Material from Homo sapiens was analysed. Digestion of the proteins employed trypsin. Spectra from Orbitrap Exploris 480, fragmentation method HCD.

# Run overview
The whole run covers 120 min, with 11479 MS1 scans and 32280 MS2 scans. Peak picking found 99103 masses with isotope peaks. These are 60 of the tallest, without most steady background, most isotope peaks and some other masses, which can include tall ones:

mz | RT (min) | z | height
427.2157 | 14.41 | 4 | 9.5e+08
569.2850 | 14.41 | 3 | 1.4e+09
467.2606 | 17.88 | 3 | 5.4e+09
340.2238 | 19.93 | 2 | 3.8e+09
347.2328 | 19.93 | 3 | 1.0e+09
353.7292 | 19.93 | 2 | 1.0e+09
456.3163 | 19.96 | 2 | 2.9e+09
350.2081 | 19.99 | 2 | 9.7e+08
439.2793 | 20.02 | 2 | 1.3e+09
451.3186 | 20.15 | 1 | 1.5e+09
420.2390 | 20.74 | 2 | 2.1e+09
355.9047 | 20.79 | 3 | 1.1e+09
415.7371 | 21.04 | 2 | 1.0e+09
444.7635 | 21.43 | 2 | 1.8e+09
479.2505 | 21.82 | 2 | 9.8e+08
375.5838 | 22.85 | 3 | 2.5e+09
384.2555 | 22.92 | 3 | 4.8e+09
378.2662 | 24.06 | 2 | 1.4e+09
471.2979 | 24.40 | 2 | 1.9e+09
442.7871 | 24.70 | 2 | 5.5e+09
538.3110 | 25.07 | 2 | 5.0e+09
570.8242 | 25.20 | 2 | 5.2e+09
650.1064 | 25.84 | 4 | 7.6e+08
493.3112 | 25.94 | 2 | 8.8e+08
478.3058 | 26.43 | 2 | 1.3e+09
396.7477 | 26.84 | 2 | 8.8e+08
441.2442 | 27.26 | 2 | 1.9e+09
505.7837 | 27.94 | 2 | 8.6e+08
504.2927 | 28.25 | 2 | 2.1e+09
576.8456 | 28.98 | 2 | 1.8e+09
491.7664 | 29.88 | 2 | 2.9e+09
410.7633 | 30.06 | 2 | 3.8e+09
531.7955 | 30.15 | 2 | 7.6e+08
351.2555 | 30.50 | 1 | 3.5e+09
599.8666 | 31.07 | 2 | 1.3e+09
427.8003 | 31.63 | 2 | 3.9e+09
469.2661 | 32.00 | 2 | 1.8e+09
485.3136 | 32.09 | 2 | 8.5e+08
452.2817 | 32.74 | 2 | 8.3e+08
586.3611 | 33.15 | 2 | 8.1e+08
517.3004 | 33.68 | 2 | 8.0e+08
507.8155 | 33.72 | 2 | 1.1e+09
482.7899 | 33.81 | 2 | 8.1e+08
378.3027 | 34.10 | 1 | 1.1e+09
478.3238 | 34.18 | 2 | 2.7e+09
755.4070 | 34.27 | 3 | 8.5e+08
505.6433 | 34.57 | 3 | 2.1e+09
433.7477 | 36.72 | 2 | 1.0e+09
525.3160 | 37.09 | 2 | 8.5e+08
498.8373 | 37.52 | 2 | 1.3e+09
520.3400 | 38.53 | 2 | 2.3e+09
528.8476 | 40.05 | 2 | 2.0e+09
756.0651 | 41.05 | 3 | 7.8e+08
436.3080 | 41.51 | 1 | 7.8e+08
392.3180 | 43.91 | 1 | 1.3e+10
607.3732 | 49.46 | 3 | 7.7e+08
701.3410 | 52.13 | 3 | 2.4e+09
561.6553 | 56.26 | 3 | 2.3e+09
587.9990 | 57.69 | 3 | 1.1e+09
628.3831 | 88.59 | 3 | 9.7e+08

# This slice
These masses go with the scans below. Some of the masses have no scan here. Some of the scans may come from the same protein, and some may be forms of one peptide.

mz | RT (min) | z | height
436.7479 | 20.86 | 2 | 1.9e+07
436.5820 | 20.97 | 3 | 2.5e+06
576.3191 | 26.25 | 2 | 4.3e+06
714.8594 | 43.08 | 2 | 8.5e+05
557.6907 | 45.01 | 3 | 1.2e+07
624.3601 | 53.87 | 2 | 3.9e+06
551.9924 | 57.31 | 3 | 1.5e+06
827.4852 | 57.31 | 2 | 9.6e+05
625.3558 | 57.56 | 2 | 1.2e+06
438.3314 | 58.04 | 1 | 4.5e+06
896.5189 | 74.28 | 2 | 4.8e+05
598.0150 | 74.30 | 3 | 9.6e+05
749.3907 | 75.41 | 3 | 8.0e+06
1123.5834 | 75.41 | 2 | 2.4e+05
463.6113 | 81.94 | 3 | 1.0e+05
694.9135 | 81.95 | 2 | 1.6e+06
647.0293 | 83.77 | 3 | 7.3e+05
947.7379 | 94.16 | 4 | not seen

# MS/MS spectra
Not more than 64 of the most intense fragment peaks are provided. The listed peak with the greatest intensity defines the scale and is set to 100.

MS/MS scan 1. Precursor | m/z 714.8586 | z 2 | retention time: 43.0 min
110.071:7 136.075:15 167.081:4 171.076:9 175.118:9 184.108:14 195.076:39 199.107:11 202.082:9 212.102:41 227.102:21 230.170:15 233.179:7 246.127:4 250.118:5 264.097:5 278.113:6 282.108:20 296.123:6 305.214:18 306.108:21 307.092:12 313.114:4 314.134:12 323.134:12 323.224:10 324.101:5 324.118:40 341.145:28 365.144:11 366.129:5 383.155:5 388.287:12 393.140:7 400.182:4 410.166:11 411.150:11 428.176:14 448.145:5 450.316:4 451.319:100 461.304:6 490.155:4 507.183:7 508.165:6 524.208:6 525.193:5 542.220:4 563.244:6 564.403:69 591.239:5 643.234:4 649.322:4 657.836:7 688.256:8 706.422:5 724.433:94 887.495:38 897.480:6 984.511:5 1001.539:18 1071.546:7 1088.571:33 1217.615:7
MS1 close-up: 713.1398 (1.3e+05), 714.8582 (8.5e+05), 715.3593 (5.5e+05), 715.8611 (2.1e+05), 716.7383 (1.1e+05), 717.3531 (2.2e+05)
Assigned peaks: {"451.319": "y1 +K(+304.21)", "564.403": "y2 +L", "724.433": "y3 +C(+57.02)", "887.495": "y4 +Y", "1001.539": "y5 +N", "1088.571": "y6 +S", "1217.615": "y7 +E", "657.836": "y8^2 +P", "212.102": "b2 +NP", "341.145": "b3 +E", "428.176": "b4 +S", "542.220": "b5 +N", "706.422": "y3-H2O", "984.511": "y5-NH3", "1071.546": "y6-NH3", "649.322": "y8-NH3^2", "195.076": "b2-NH3", "323.134": "b3-H2O", "324.118": "b3-NH3", "410.166": "b4-H2O", "411.150": "b4-NH3", "524.208": "b5-H2O", "525.193": "b5-NH3", "688.256": "b6-NH3", "184.108": "a2", "400.182": "a4", "199.107": "internal PE-CO", "202.082": "internal SN", "227.102": "internal PE", "250.118": "internal NY-CO", "278.113": "internal NY", "296.123": "internal PES-H2O", "314.134": "internal PES", "324.101": "internal YC(+57.02)", "365.144": "internal SNY", "591.239": "internal PESNY", "136.075": "imm. Y", "305.214": "cleaved tag"}
Top hit: NPESNYC(+57.02)LK(+304.21), secure, 99%
From: All-trans-retinol dehydrogenase [NAD(+)] ADH1B (ADH1B, P00325) (or a close relative)

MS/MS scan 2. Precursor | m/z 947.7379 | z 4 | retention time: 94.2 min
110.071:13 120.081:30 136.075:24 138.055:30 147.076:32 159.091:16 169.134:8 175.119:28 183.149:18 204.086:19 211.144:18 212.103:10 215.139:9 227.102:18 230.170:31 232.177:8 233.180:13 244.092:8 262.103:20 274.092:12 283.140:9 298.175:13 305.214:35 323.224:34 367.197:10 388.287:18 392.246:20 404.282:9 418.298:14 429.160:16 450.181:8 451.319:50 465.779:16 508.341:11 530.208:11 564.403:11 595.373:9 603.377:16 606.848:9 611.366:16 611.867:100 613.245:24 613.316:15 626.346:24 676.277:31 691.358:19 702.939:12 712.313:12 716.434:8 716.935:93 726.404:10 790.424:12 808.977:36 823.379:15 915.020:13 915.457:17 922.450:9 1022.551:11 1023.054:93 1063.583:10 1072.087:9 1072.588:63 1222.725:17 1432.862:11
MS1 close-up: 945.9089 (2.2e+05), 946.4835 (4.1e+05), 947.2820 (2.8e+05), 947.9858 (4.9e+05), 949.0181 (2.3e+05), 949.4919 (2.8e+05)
Assigned peaks: {"147.076": "y1 +Q", "262.103": "y2 +D", "450.181": "y4 +TS", "676.277": "y6 +PE", "392.246": "b1 +(+304.21)-S", "691.358": "b4 +PSD", "790.424": "b5 +V", "1222.725": "b6 +K(+304.21)", "611.867": "b6^2", "1432.862": "b8 +PL", "716.935": "b8^2", "808.977": "b10^2 +PS", "915.020": "b12^2 +PD", "1023.054": "b14^2 +TD", "1072.588": "b15^2 +V", "244.092": "y2-H2O", "1063.583": "b15-H2O^2", "183.149": "internal PL-CO", "211.144": "internal PL", "212.103": "internal NP", "227.102": "internal PE", "298.175": "internal LPS", "429.160": "internal PDTD", "530.208": "internal PETSD", "613.245": "internal PSPDTD", "613.316": "internal PLSSVE", "305.214": "cleaved tag"}
Top hit: (+304.21)-SPSDVK(+304.21)PLPSPDTDVPLSSVEIENPETSDQ, probable, 90%
From: Glycophorin-A (GYPA, P02724)

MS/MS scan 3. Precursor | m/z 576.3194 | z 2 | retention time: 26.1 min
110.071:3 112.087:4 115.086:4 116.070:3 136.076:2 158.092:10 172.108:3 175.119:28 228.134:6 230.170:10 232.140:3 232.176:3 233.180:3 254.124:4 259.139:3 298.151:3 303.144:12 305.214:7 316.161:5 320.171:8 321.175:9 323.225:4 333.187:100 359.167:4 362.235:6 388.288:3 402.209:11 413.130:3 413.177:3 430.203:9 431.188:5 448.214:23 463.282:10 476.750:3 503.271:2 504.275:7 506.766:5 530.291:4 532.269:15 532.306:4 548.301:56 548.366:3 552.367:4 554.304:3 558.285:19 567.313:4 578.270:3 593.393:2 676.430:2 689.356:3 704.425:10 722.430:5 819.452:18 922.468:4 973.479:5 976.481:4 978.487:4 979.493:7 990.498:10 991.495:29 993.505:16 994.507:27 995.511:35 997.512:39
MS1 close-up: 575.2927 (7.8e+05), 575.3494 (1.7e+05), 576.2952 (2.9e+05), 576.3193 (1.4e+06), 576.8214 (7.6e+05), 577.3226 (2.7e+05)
Assigned peaks: {"175.119": "y1 +R", "333.187": "y3 +GT", "448.214": "y4 +D", "689.356": "y6 +LQ", "362.235": "b1 +(+304.21)-G", "463.282": "b2 +T", "704.425": "b4 +LQ", "819.452": "b5 +D", "158.092": "y1-NH3", "259.139": "y2-NH3", "316.161": "y3-NH3", "430.203": "y4-H2O", "431.188": "y4-NH3", "548.366": "a3", "676.430": "a4", "567.313": "prec-H2O^2", "112.087": "imm. R-NH3", "305.214": "cleaved tag"}
Top hit: (+304.21)-GTLQDGTR, probable, 95%
From: All-trans-retinol dehydrogenase [NAD(+)] ADH1B (ADH1B, P00325) (or a close relative)

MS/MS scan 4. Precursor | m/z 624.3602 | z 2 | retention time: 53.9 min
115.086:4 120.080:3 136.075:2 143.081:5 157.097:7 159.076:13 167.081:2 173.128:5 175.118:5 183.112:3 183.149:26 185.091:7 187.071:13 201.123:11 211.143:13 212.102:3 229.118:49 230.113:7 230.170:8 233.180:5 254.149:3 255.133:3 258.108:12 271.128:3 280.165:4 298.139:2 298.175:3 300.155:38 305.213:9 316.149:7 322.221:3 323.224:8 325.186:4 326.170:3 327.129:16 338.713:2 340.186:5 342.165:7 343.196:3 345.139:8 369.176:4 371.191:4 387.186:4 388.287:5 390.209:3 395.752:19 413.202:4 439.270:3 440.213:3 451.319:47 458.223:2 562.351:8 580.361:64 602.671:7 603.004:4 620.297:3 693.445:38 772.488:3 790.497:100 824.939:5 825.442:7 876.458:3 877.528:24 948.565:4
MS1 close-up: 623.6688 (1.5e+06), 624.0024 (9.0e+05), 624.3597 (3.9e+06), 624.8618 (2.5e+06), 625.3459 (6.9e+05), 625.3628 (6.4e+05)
Assigned peaks: {"451.319": "y1 +K(+304.21)", "580.361": "y2 +E", "693.445": "y3 +L", "790.497": "y4 +P", "395.752": "y4^2", "877.528": "y5 +S", "439.270": "y5^2", "948.565": "y6 +A", "229.118": "b2 +ID", "300.155": "b3 +A", "371.191": "b4 +A", "458.223": "b5 +S", "562.351": "y2-H2O", "772.488": "y4-H2O", "440.213": "b5-H2O", "201.123": "a2", "343.196": "a4", "115.086": "internal AA-CO", "143.081": "internal AA", "157.097": "internal SP-CO", "159.076": "internal AS", "167.081": "internal SP-H2O", "183.149": "internal PL-CO", "185.091": "internal SP", "187.071": "internal DA", "211.143": "internal PL", "212.102": "internal AAS-H2O", "230.113": "internal AAS", "258.108": "internal DAA", "280.165": "internal SPL-H2O", "298.175": "internal SPL", "340.186": "internal PLE", "345.139": "internal DAAS", "305.213": "cleaved tag"}
Top hit: IDAASPLEK(+304.21), secure, 99%
From: All-trans-retinol dehydrogenase [NAD(+)] ADH1B (ADH1B, P00325) (or a close relative)

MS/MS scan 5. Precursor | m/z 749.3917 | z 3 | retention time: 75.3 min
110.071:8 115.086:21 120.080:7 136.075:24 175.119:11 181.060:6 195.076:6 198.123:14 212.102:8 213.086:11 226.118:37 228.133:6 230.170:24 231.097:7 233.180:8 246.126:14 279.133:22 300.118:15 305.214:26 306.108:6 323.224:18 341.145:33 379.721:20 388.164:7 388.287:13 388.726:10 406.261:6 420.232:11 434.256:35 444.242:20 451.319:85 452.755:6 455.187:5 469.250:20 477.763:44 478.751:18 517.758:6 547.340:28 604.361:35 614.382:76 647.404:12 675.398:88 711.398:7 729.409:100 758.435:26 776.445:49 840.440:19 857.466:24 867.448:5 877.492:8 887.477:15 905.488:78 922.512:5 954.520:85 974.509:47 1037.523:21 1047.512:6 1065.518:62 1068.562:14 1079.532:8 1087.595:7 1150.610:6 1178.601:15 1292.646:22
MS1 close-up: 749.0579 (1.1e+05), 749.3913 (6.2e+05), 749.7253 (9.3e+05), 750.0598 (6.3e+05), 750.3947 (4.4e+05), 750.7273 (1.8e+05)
Assigned peaks: {"451.319": "y1 +K(+304.21)", "614.382": "y2 +Y", "729.409": "y3 +D", "857.466": "y4 +Q", "954.520": "y5 +P", "477.763": "y5^2", "1068.562": "y6 +N", "434.256": "b1 +(+304.21)-E", "547.340": "b2 +L", "604.361": "b3 +G", "675.398": "b4 +A", "776.445": "b5 +T", "905.488": "b6 +E", "1065.518": "b7 +C(+57.02)", "1178.601": "b8 +I", "1292.646": "b9 +N", "711.398": "y3-H2O", "840.440": "y4-NH3", "420.232": "y4-H2O^2", "469.250": "y5-NH3^2", "758.435": "b5-H2O", "887.477": "b6-H2O", "1047.512": "b7-H2O", "406.261": "a1", "647.404": "a4", "877.492": "a6", "1037.523": "a7", "1150.610": "a8", "198.123": "internal PQ-CO", "212.102": "internal NP", "213.086": "internal TE-H2O", "226.118": "internal PQ", "228.133": "internal IN", "231.097": "internal TE", "341.145": "internal PQD", "388.164": "internal C(+57.02)IN", "455.187": "internal NPQD", "136.075": "imm. Y", "305.214": "cleaved tag"}
Top hit: (+304.21)-ELGATEC(+57.02)INPQDYK(+304.21), secure, 99%
From: All-trans-retinol dehydrogenase [NAD(+)] ADH1B (ADH1B, P00325) (or a close relative)

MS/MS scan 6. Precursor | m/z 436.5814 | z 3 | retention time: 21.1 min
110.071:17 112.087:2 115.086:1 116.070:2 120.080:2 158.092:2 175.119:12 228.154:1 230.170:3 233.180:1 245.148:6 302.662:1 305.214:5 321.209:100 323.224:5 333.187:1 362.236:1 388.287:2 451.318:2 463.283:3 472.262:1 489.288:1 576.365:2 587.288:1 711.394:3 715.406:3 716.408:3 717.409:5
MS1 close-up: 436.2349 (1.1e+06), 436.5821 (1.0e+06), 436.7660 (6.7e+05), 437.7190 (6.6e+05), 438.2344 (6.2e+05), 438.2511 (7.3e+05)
Compared with scan 3, the neutral mass is about 156.10 Da heavier. The peaks in common include scan 3's b1, b2 and y1. Shifted by that mass: that scan's y3 to 489.288 (y4 here).
Assigned peaks: {"175.119": "y1 +R", "489.288": "y4 +GTR", "245.148": "y4^2", "302.662": "y5^2 +D", "362.236": "b1 +(+304.21)-G", "463.283": "b2 +T", "576.365": "b3 +L", "158.092": "y1-NH3", "472.262": "y4-NH3", "587.288": "y5-NH3", "112.087": "imm. R-NH3", "305.214": "cleaved tag"}
Top hit: (+304.21)-GTLQDGTRR, secure, 99%
From: All-trans-retinol dehydrogenase [NAD(+)] ADH1B (ADH1B, P00325) (or a close relative)

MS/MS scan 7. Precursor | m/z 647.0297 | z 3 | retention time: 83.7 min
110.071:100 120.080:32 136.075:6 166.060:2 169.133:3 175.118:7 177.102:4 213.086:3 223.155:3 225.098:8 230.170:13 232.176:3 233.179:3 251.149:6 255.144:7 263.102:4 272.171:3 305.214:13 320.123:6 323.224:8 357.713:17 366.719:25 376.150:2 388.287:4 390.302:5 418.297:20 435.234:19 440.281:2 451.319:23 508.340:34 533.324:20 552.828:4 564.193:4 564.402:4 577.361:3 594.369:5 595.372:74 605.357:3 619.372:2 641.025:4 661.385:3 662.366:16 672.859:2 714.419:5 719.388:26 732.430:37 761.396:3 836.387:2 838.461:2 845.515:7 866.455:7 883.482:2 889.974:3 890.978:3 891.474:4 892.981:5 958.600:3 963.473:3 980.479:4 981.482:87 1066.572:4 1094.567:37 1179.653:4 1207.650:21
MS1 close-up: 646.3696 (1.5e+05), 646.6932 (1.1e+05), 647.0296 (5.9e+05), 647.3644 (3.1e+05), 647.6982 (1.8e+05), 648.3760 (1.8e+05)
Assigned peaks: {"451.319": "y1 +K(+304.21)", "508.340": "y2 +G", "595.372": "y3 +S", "732.430": "y4 +H", "366.719": "y4^2", "845.515": "y5 +L", "958.600": "y6 +L", "761.396": "y11^2", "418.297": "b1 +(+304.21)-I", "533.324": "b2 +N(+0.98)", "662.366": "b3 +E", "719.388": "b4 +G", "866.455": "b5 +F", "981.482": "b6 +D", "1094.567": "b7 +L", "1207.650": "b8 +L", "672.859": "b9^2 +H", "577.361": "y3-H2O", "714.419": "y4-H2O", "357.713": "y4-H2O^2", "963.473": "b6-H2O", "390.302": "a1", "838.461": "a5", "1066.572": "a7", "1179.653": "a8", "641.025": "prec-H2O^3", "223.155": "internal LH-CO", "225.098": "internal HS", "251.149": "internal LH", "263.102": "internal FD", "320.123": "internal GFD", "110.071": "imm. H", "120.080": "imm. F", "305.214": "cleaved tag"}
Top hit: (+304.21)-IN(+0.98)EGFDLLHSGK(+304.21), secure, 99%
From: All-trans-retinol dehydrogenase [NAD(+)] ADH1B (ADH1B, P00325) (or a close relative)

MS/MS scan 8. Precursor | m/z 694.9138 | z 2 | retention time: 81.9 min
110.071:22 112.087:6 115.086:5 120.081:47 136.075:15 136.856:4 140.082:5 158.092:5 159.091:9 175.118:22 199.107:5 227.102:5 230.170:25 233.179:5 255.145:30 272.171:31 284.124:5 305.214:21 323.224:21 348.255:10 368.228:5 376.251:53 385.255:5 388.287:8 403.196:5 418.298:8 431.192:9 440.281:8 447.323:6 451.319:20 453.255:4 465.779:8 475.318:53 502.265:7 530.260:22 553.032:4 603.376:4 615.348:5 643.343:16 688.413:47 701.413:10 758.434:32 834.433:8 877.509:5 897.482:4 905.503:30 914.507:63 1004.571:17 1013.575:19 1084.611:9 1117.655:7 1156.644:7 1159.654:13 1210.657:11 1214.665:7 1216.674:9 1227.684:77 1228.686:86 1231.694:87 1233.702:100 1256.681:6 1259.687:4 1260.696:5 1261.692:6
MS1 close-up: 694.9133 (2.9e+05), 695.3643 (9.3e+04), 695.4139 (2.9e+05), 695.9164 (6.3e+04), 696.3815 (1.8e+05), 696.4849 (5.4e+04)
Assigned peaks: {"175.118": "y1 +R", "272.171": "y2 +P", "385.255": "y3 +I", "688.413": "y6 +GFV", "914.507": "y8 +PE", "1013.575": "y9 +V", "376.251": "b1 +(+304.21)-A", "475.318": "b2 +V", "701.413": "b4 +PE", "758.434": "b5 +G", "905.503": "b6 +F", "1004.571": "b7 +V", "1117.655": "b8 +I", "158.092": "y1-NH3", "255.145": "y2-NH3", "368.228": "y3-NH3", "897.482": "y8-NH3", "348.255": "a1", "447.323": "a2", "877.509": "a6", "199.107": "internal PE-CO", "227.102": "internal PE", "284.124": "internal PEG", "431.192": "internal PEGF", "530.260": "internal PEGFV", "643.343": "internal PEGFVI", "112.087": "imm. R-NH3", "120.081": "imm. F", "305.214": "cleaved tag"}
Top hit: (+304.21)-AVPEGFVIPR, secure, 99%
From: Nicotinamide phosphoribosyltransferase (NAMPT, P43490)

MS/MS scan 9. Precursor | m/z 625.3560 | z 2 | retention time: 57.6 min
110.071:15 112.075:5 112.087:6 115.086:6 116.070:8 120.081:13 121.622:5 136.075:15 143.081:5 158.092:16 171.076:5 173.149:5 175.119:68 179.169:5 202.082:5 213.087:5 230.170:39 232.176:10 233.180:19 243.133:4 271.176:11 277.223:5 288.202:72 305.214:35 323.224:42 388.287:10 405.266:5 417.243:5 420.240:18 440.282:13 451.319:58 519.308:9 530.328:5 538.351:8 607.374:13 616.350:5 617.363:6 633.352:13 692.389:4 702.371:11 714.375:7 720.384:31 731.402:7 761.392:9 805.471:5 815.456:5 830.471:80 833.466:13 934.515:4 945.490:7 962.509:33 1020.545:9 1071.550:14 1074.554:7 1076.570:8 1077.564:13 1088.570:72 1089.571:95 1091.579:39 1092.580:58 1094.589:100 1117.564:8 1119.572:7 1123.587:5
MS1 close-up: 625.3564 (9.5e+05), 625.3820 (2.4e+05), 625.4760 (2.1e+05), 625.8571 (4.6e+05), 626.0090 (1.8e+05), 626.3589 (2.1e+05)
Assigned peaks: {"175.119": "y1 +R", "288.202": "y2 +L", "417.243": "y3 +E", "530.328": "y4 +I", "617.363": "y5 +S", "731.402": "y6 +N", "830.471": "y7 +V", "420.240": "b1 +(+304.21)-D", "519.308": "b2 +V", "633.352": "b3 +N", "720.384": "b4 +S", "833.466": "b5 +I", "962.509": "b6 +E", "158.092": "y1-NH3", "271.176": "y2-NH3", "714.375": "y6-NH3", "702.371": "b4-H2O", "815.456": "b5-H2O", "945.490": "b6-NH3", "692.389": "a4", "805.471": "a5", "934.515": "a6", "616.350": "prec-H2O^2", "112.087": "imm. R-NH3", "305.214": "cleaved tag"}
Top hit: (+304.21)-DVNSIELR, secure, 99%
From: Beta-mannosidase (MANBA, O00462)

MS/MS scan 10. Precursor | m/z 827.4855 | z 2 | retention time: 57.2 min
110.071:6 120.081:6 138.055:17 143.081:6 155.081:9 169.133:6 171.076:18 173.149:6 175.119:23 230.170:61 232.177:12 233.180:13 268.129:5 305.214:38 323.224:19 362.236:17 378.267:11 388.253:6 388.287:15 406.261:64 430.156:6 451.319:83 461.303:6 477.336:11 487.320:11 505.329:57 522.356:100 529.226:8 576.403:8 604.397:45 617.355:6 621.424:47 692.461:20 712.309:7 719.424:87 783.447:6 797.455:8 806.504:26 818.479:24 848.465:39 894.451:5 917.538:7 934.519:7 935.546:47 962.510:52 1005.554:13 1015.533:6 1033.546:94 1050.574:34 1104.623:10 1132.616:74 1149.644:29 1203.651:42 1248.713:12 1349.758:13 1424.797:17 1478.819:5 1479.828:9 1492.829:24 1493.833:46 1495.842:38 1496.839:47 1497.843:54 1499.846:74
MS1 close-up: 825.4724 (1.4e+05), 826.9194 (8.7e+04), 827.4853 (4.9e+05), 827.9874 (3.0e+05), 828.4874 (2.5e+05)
Assigned peaks: {"451.319": "y1 +K(+304.21)", "522.356": "y2 +A", "621.424": "y3 +V", "692.461": "y4 +A", "806.504": "y5 +N", "935.546": "y6 +E", "1050.574": "y7 +D", "1149.644": "y8 +V", "1248.713": "y9 +V", "406.261": "b1 +(+304.21)-T", "505.329": "b2 +V", "604.397": "b3 +V", "719.424": "b4 +D", "848.465": "b5 +E", "962.510": "b6 +N", "1033.546": "b7 +A", "1132.616": "b8 +V", "1203.651": "b9 +A", "917.538": "y6-H2O", "487.320": "b2-H2O", "1015.533": "b7-H2O", "378.267": "a1", "477.336": "a2", "576.403": "a3", "934.519": "a6", "1005.554": "a7", "1104.623": "a8", "818.479": "prec-H2O^2", "430.156": "internal DENA", "305.214": "cleaved tag"}
Top hit: (+304.21)-TVVDENAVAK(+304.21), secure, 99%
From: All-trans-retinol dehydrogenase [NAD(+)] ADH1B (ADH1B, P00325) (or a close relative)

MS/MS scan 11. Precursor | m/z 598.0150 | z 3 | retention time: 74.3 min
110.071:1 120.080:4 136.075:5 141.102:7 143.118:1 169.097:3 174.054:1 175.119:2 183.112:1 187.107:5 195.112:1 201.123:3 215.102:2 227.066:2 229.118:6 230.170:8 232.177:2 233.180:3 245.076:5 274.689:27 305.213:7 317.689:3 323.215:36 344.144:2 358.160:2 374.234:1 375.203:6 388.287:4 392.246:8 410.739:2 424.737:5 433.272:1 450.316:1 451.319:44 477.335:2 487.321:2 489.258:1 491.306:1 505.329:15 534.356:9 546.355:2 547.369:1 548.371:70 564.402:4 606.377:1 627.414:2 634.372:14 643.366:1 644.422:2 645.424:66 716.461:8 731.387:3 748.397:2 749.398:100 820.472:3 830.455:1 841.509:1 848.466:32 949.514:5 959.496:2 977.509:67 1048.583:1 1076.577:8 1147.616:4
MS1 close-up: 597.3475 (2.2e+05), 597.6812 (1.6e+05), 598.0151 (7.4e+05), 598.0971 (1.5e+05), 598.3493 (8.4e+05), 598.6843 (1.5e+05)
Assigned peaks: {"451.319": "y1 +K(+304.21)", "548.371": "y2 +P", "274.689": "y2^2", "645.424": "y3 +P", "323.215": "y3^2", "716.461": "y4 +A", "392.246": "b1 +(+304.21)-S", "505.329": "b2 +I", "634.372": "b3 +E", "749.398": "b4 +D", "848.466": "b5 +V", "977.509": "b6 +E", "1076.577": "b7 +V", "1147.616": "b8 +A", "627.414": "y3-H2O", "487.321": "b2-H2O", "731.387": "b4-H2O", "830.455": "b5-H2O", "959.496": "b6-H2O", "477.335": "a2", "606.377": "a3", "820.472": "a5", "949.514": "a6", "1048.583": "a7", "141.102": "internal AP-CO", "169.097": "internal AP", "187.107": "internal DV-CO", "195.112": "internal PP", "201.123": "internal VE-CO", "215.102": "internal DV", "227.066": "internal ED-H2O", "229.118": "internal VE", "245.076": "internal ED", "344.144": "internal EDV", "358.160": "internal IED", "305.213": "cleaved tag"}
Top hit: (+304.21)-SIEDVEVAPPK(+304.21), secure, 99%
From: All-trans-retinol dehydrogenase [NAD(+)] ADH1B (ADH1B, P00325)

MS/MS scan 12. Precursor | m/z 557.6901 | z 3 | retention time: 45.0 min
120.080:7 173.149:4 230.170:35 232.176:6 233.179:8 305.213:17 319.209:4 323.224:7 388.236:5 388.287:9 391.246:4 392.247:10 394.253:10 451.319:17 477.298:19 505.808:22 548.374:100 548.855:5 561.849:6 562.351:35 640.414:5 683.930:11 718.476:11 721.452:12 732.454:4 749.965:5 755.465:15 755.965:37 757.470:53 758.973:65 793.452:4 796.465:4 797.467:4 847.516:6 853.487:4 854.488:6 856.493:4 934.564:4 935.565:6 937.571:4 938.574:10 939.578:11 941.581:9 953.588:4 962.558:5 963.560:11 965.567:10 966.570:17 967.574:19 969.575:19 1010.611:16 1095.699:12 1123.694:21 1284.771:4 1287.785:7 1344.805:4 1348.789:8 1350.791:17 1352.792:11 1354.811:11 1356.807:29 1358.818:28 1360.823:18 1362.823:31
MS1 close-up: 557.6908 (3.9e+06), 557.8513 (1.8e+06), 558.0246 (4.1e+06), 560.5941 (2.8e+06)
Assigned peaks: {"451.319": "y1 +K(+304.21)", "548.374": "y2 +P", "718.476": "y4 +GI", "847.516": "y5 +E", "640.414": "y6^2 +K(+304.21)", "392.247": "b1 +(+304.21)-S", "953.588": "b3 +K(+304.21)E", "477.298": "b3^2", "1010.611": "b4 +G", "505.808": "b4^2", "1123.694": "b5 +I", "562.351": "b5^2", "1095.699": "a5", "732.454": "internal K(+304.21)EGI", "305.213": "cleaved tag"}
Top hit: (+304.21)-SK(+304.21)EGIPK(+304.21), secure, 99%
From: All-trans-retinol dehydrogenase [NAD(+)] ADH1B (ADH1B, P00325)

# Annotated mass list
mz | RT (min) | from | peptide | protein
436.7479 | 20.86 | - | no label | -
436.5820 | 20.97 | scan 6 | (+304.21)-GTLQDGTRR | ADH1B (or a close relative)
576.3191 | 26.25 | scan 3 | (+304.21)-GTLQDGTR | ADH1B (or a close relative)
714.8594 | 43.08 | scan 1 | NPESNYC(+57.02)LK(+304.21) | ADH1B (or a close relative)
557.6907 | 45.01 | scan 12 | (+304.21)-SK(+304.21)EGIPK(+304.21) | ADH1B
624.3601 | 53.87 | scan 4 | IDAASPLEK(+304.21) | ADH1B (or a close relative)
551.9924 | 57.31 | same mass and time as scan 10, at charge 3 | (+304.21)-TVVDENAVAK(+304.21) | ADH1B (or a close relative)
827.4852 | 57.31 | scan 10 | (+304.21)-TVVDENAVAK(+304.21) | ADH1B (or a close relative)
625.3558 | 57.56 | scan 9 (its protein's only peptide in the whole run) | (+304.21)-DVNSIELR | MANBA (rests on one peptide)
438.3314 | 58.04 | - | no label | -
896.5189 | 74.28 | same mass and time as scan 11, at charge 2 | (+304.21)-SIEDVEVAPPK(+304.21) | ADH1B
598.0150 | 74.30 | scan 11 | (+304.21)-SIEDVEVAPPK(+304.21) | ADH1B
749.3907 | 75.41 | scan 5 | (+304.21)-ELGATEC(+57.02)INPQDYK(+304.21) | ADH1B (or a close relative)
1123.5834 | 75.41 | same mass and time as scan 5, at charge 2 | (+304.21)-ELGATEC(+57.02)INPQDYK(+304.21) | ADH1B (or a close relative)
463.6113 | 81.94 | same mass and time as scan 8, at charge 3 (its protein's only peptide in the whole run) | (+304.21)-AVPEGFVIPR | NAMPT (rests on one peptide)
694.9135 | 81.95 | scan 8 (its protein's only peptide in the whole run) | (+304.21)-AVPEGFVIPR | NAMPT (rests on one peptide)
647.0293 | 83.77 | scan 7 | (+304.21)-IN(+0.98)EGFDLLHSGK(+304.21) | ADH1B (or a close relative)
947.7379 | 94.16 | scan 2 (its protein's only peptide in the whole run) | (+304.21)-SPSDVK(+304.21)PLPSPDTDVPLSSVEIENPETSDQ | GYPA (rests on one peptide)

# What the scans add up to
- Scans 1, 3, 4, 5, 6, 7, 10, 11 and 12: 9 peptides of All-trans-retinol dehydrogenase [NAD(+)] ADH1B (ADH1B, P00325). These scans cover residues 23-33, 106-114, 122-130, 151-169, 235-248, 325-331 and 356-367 of its 375 residues. 7 of the peptides could also come from a close relative.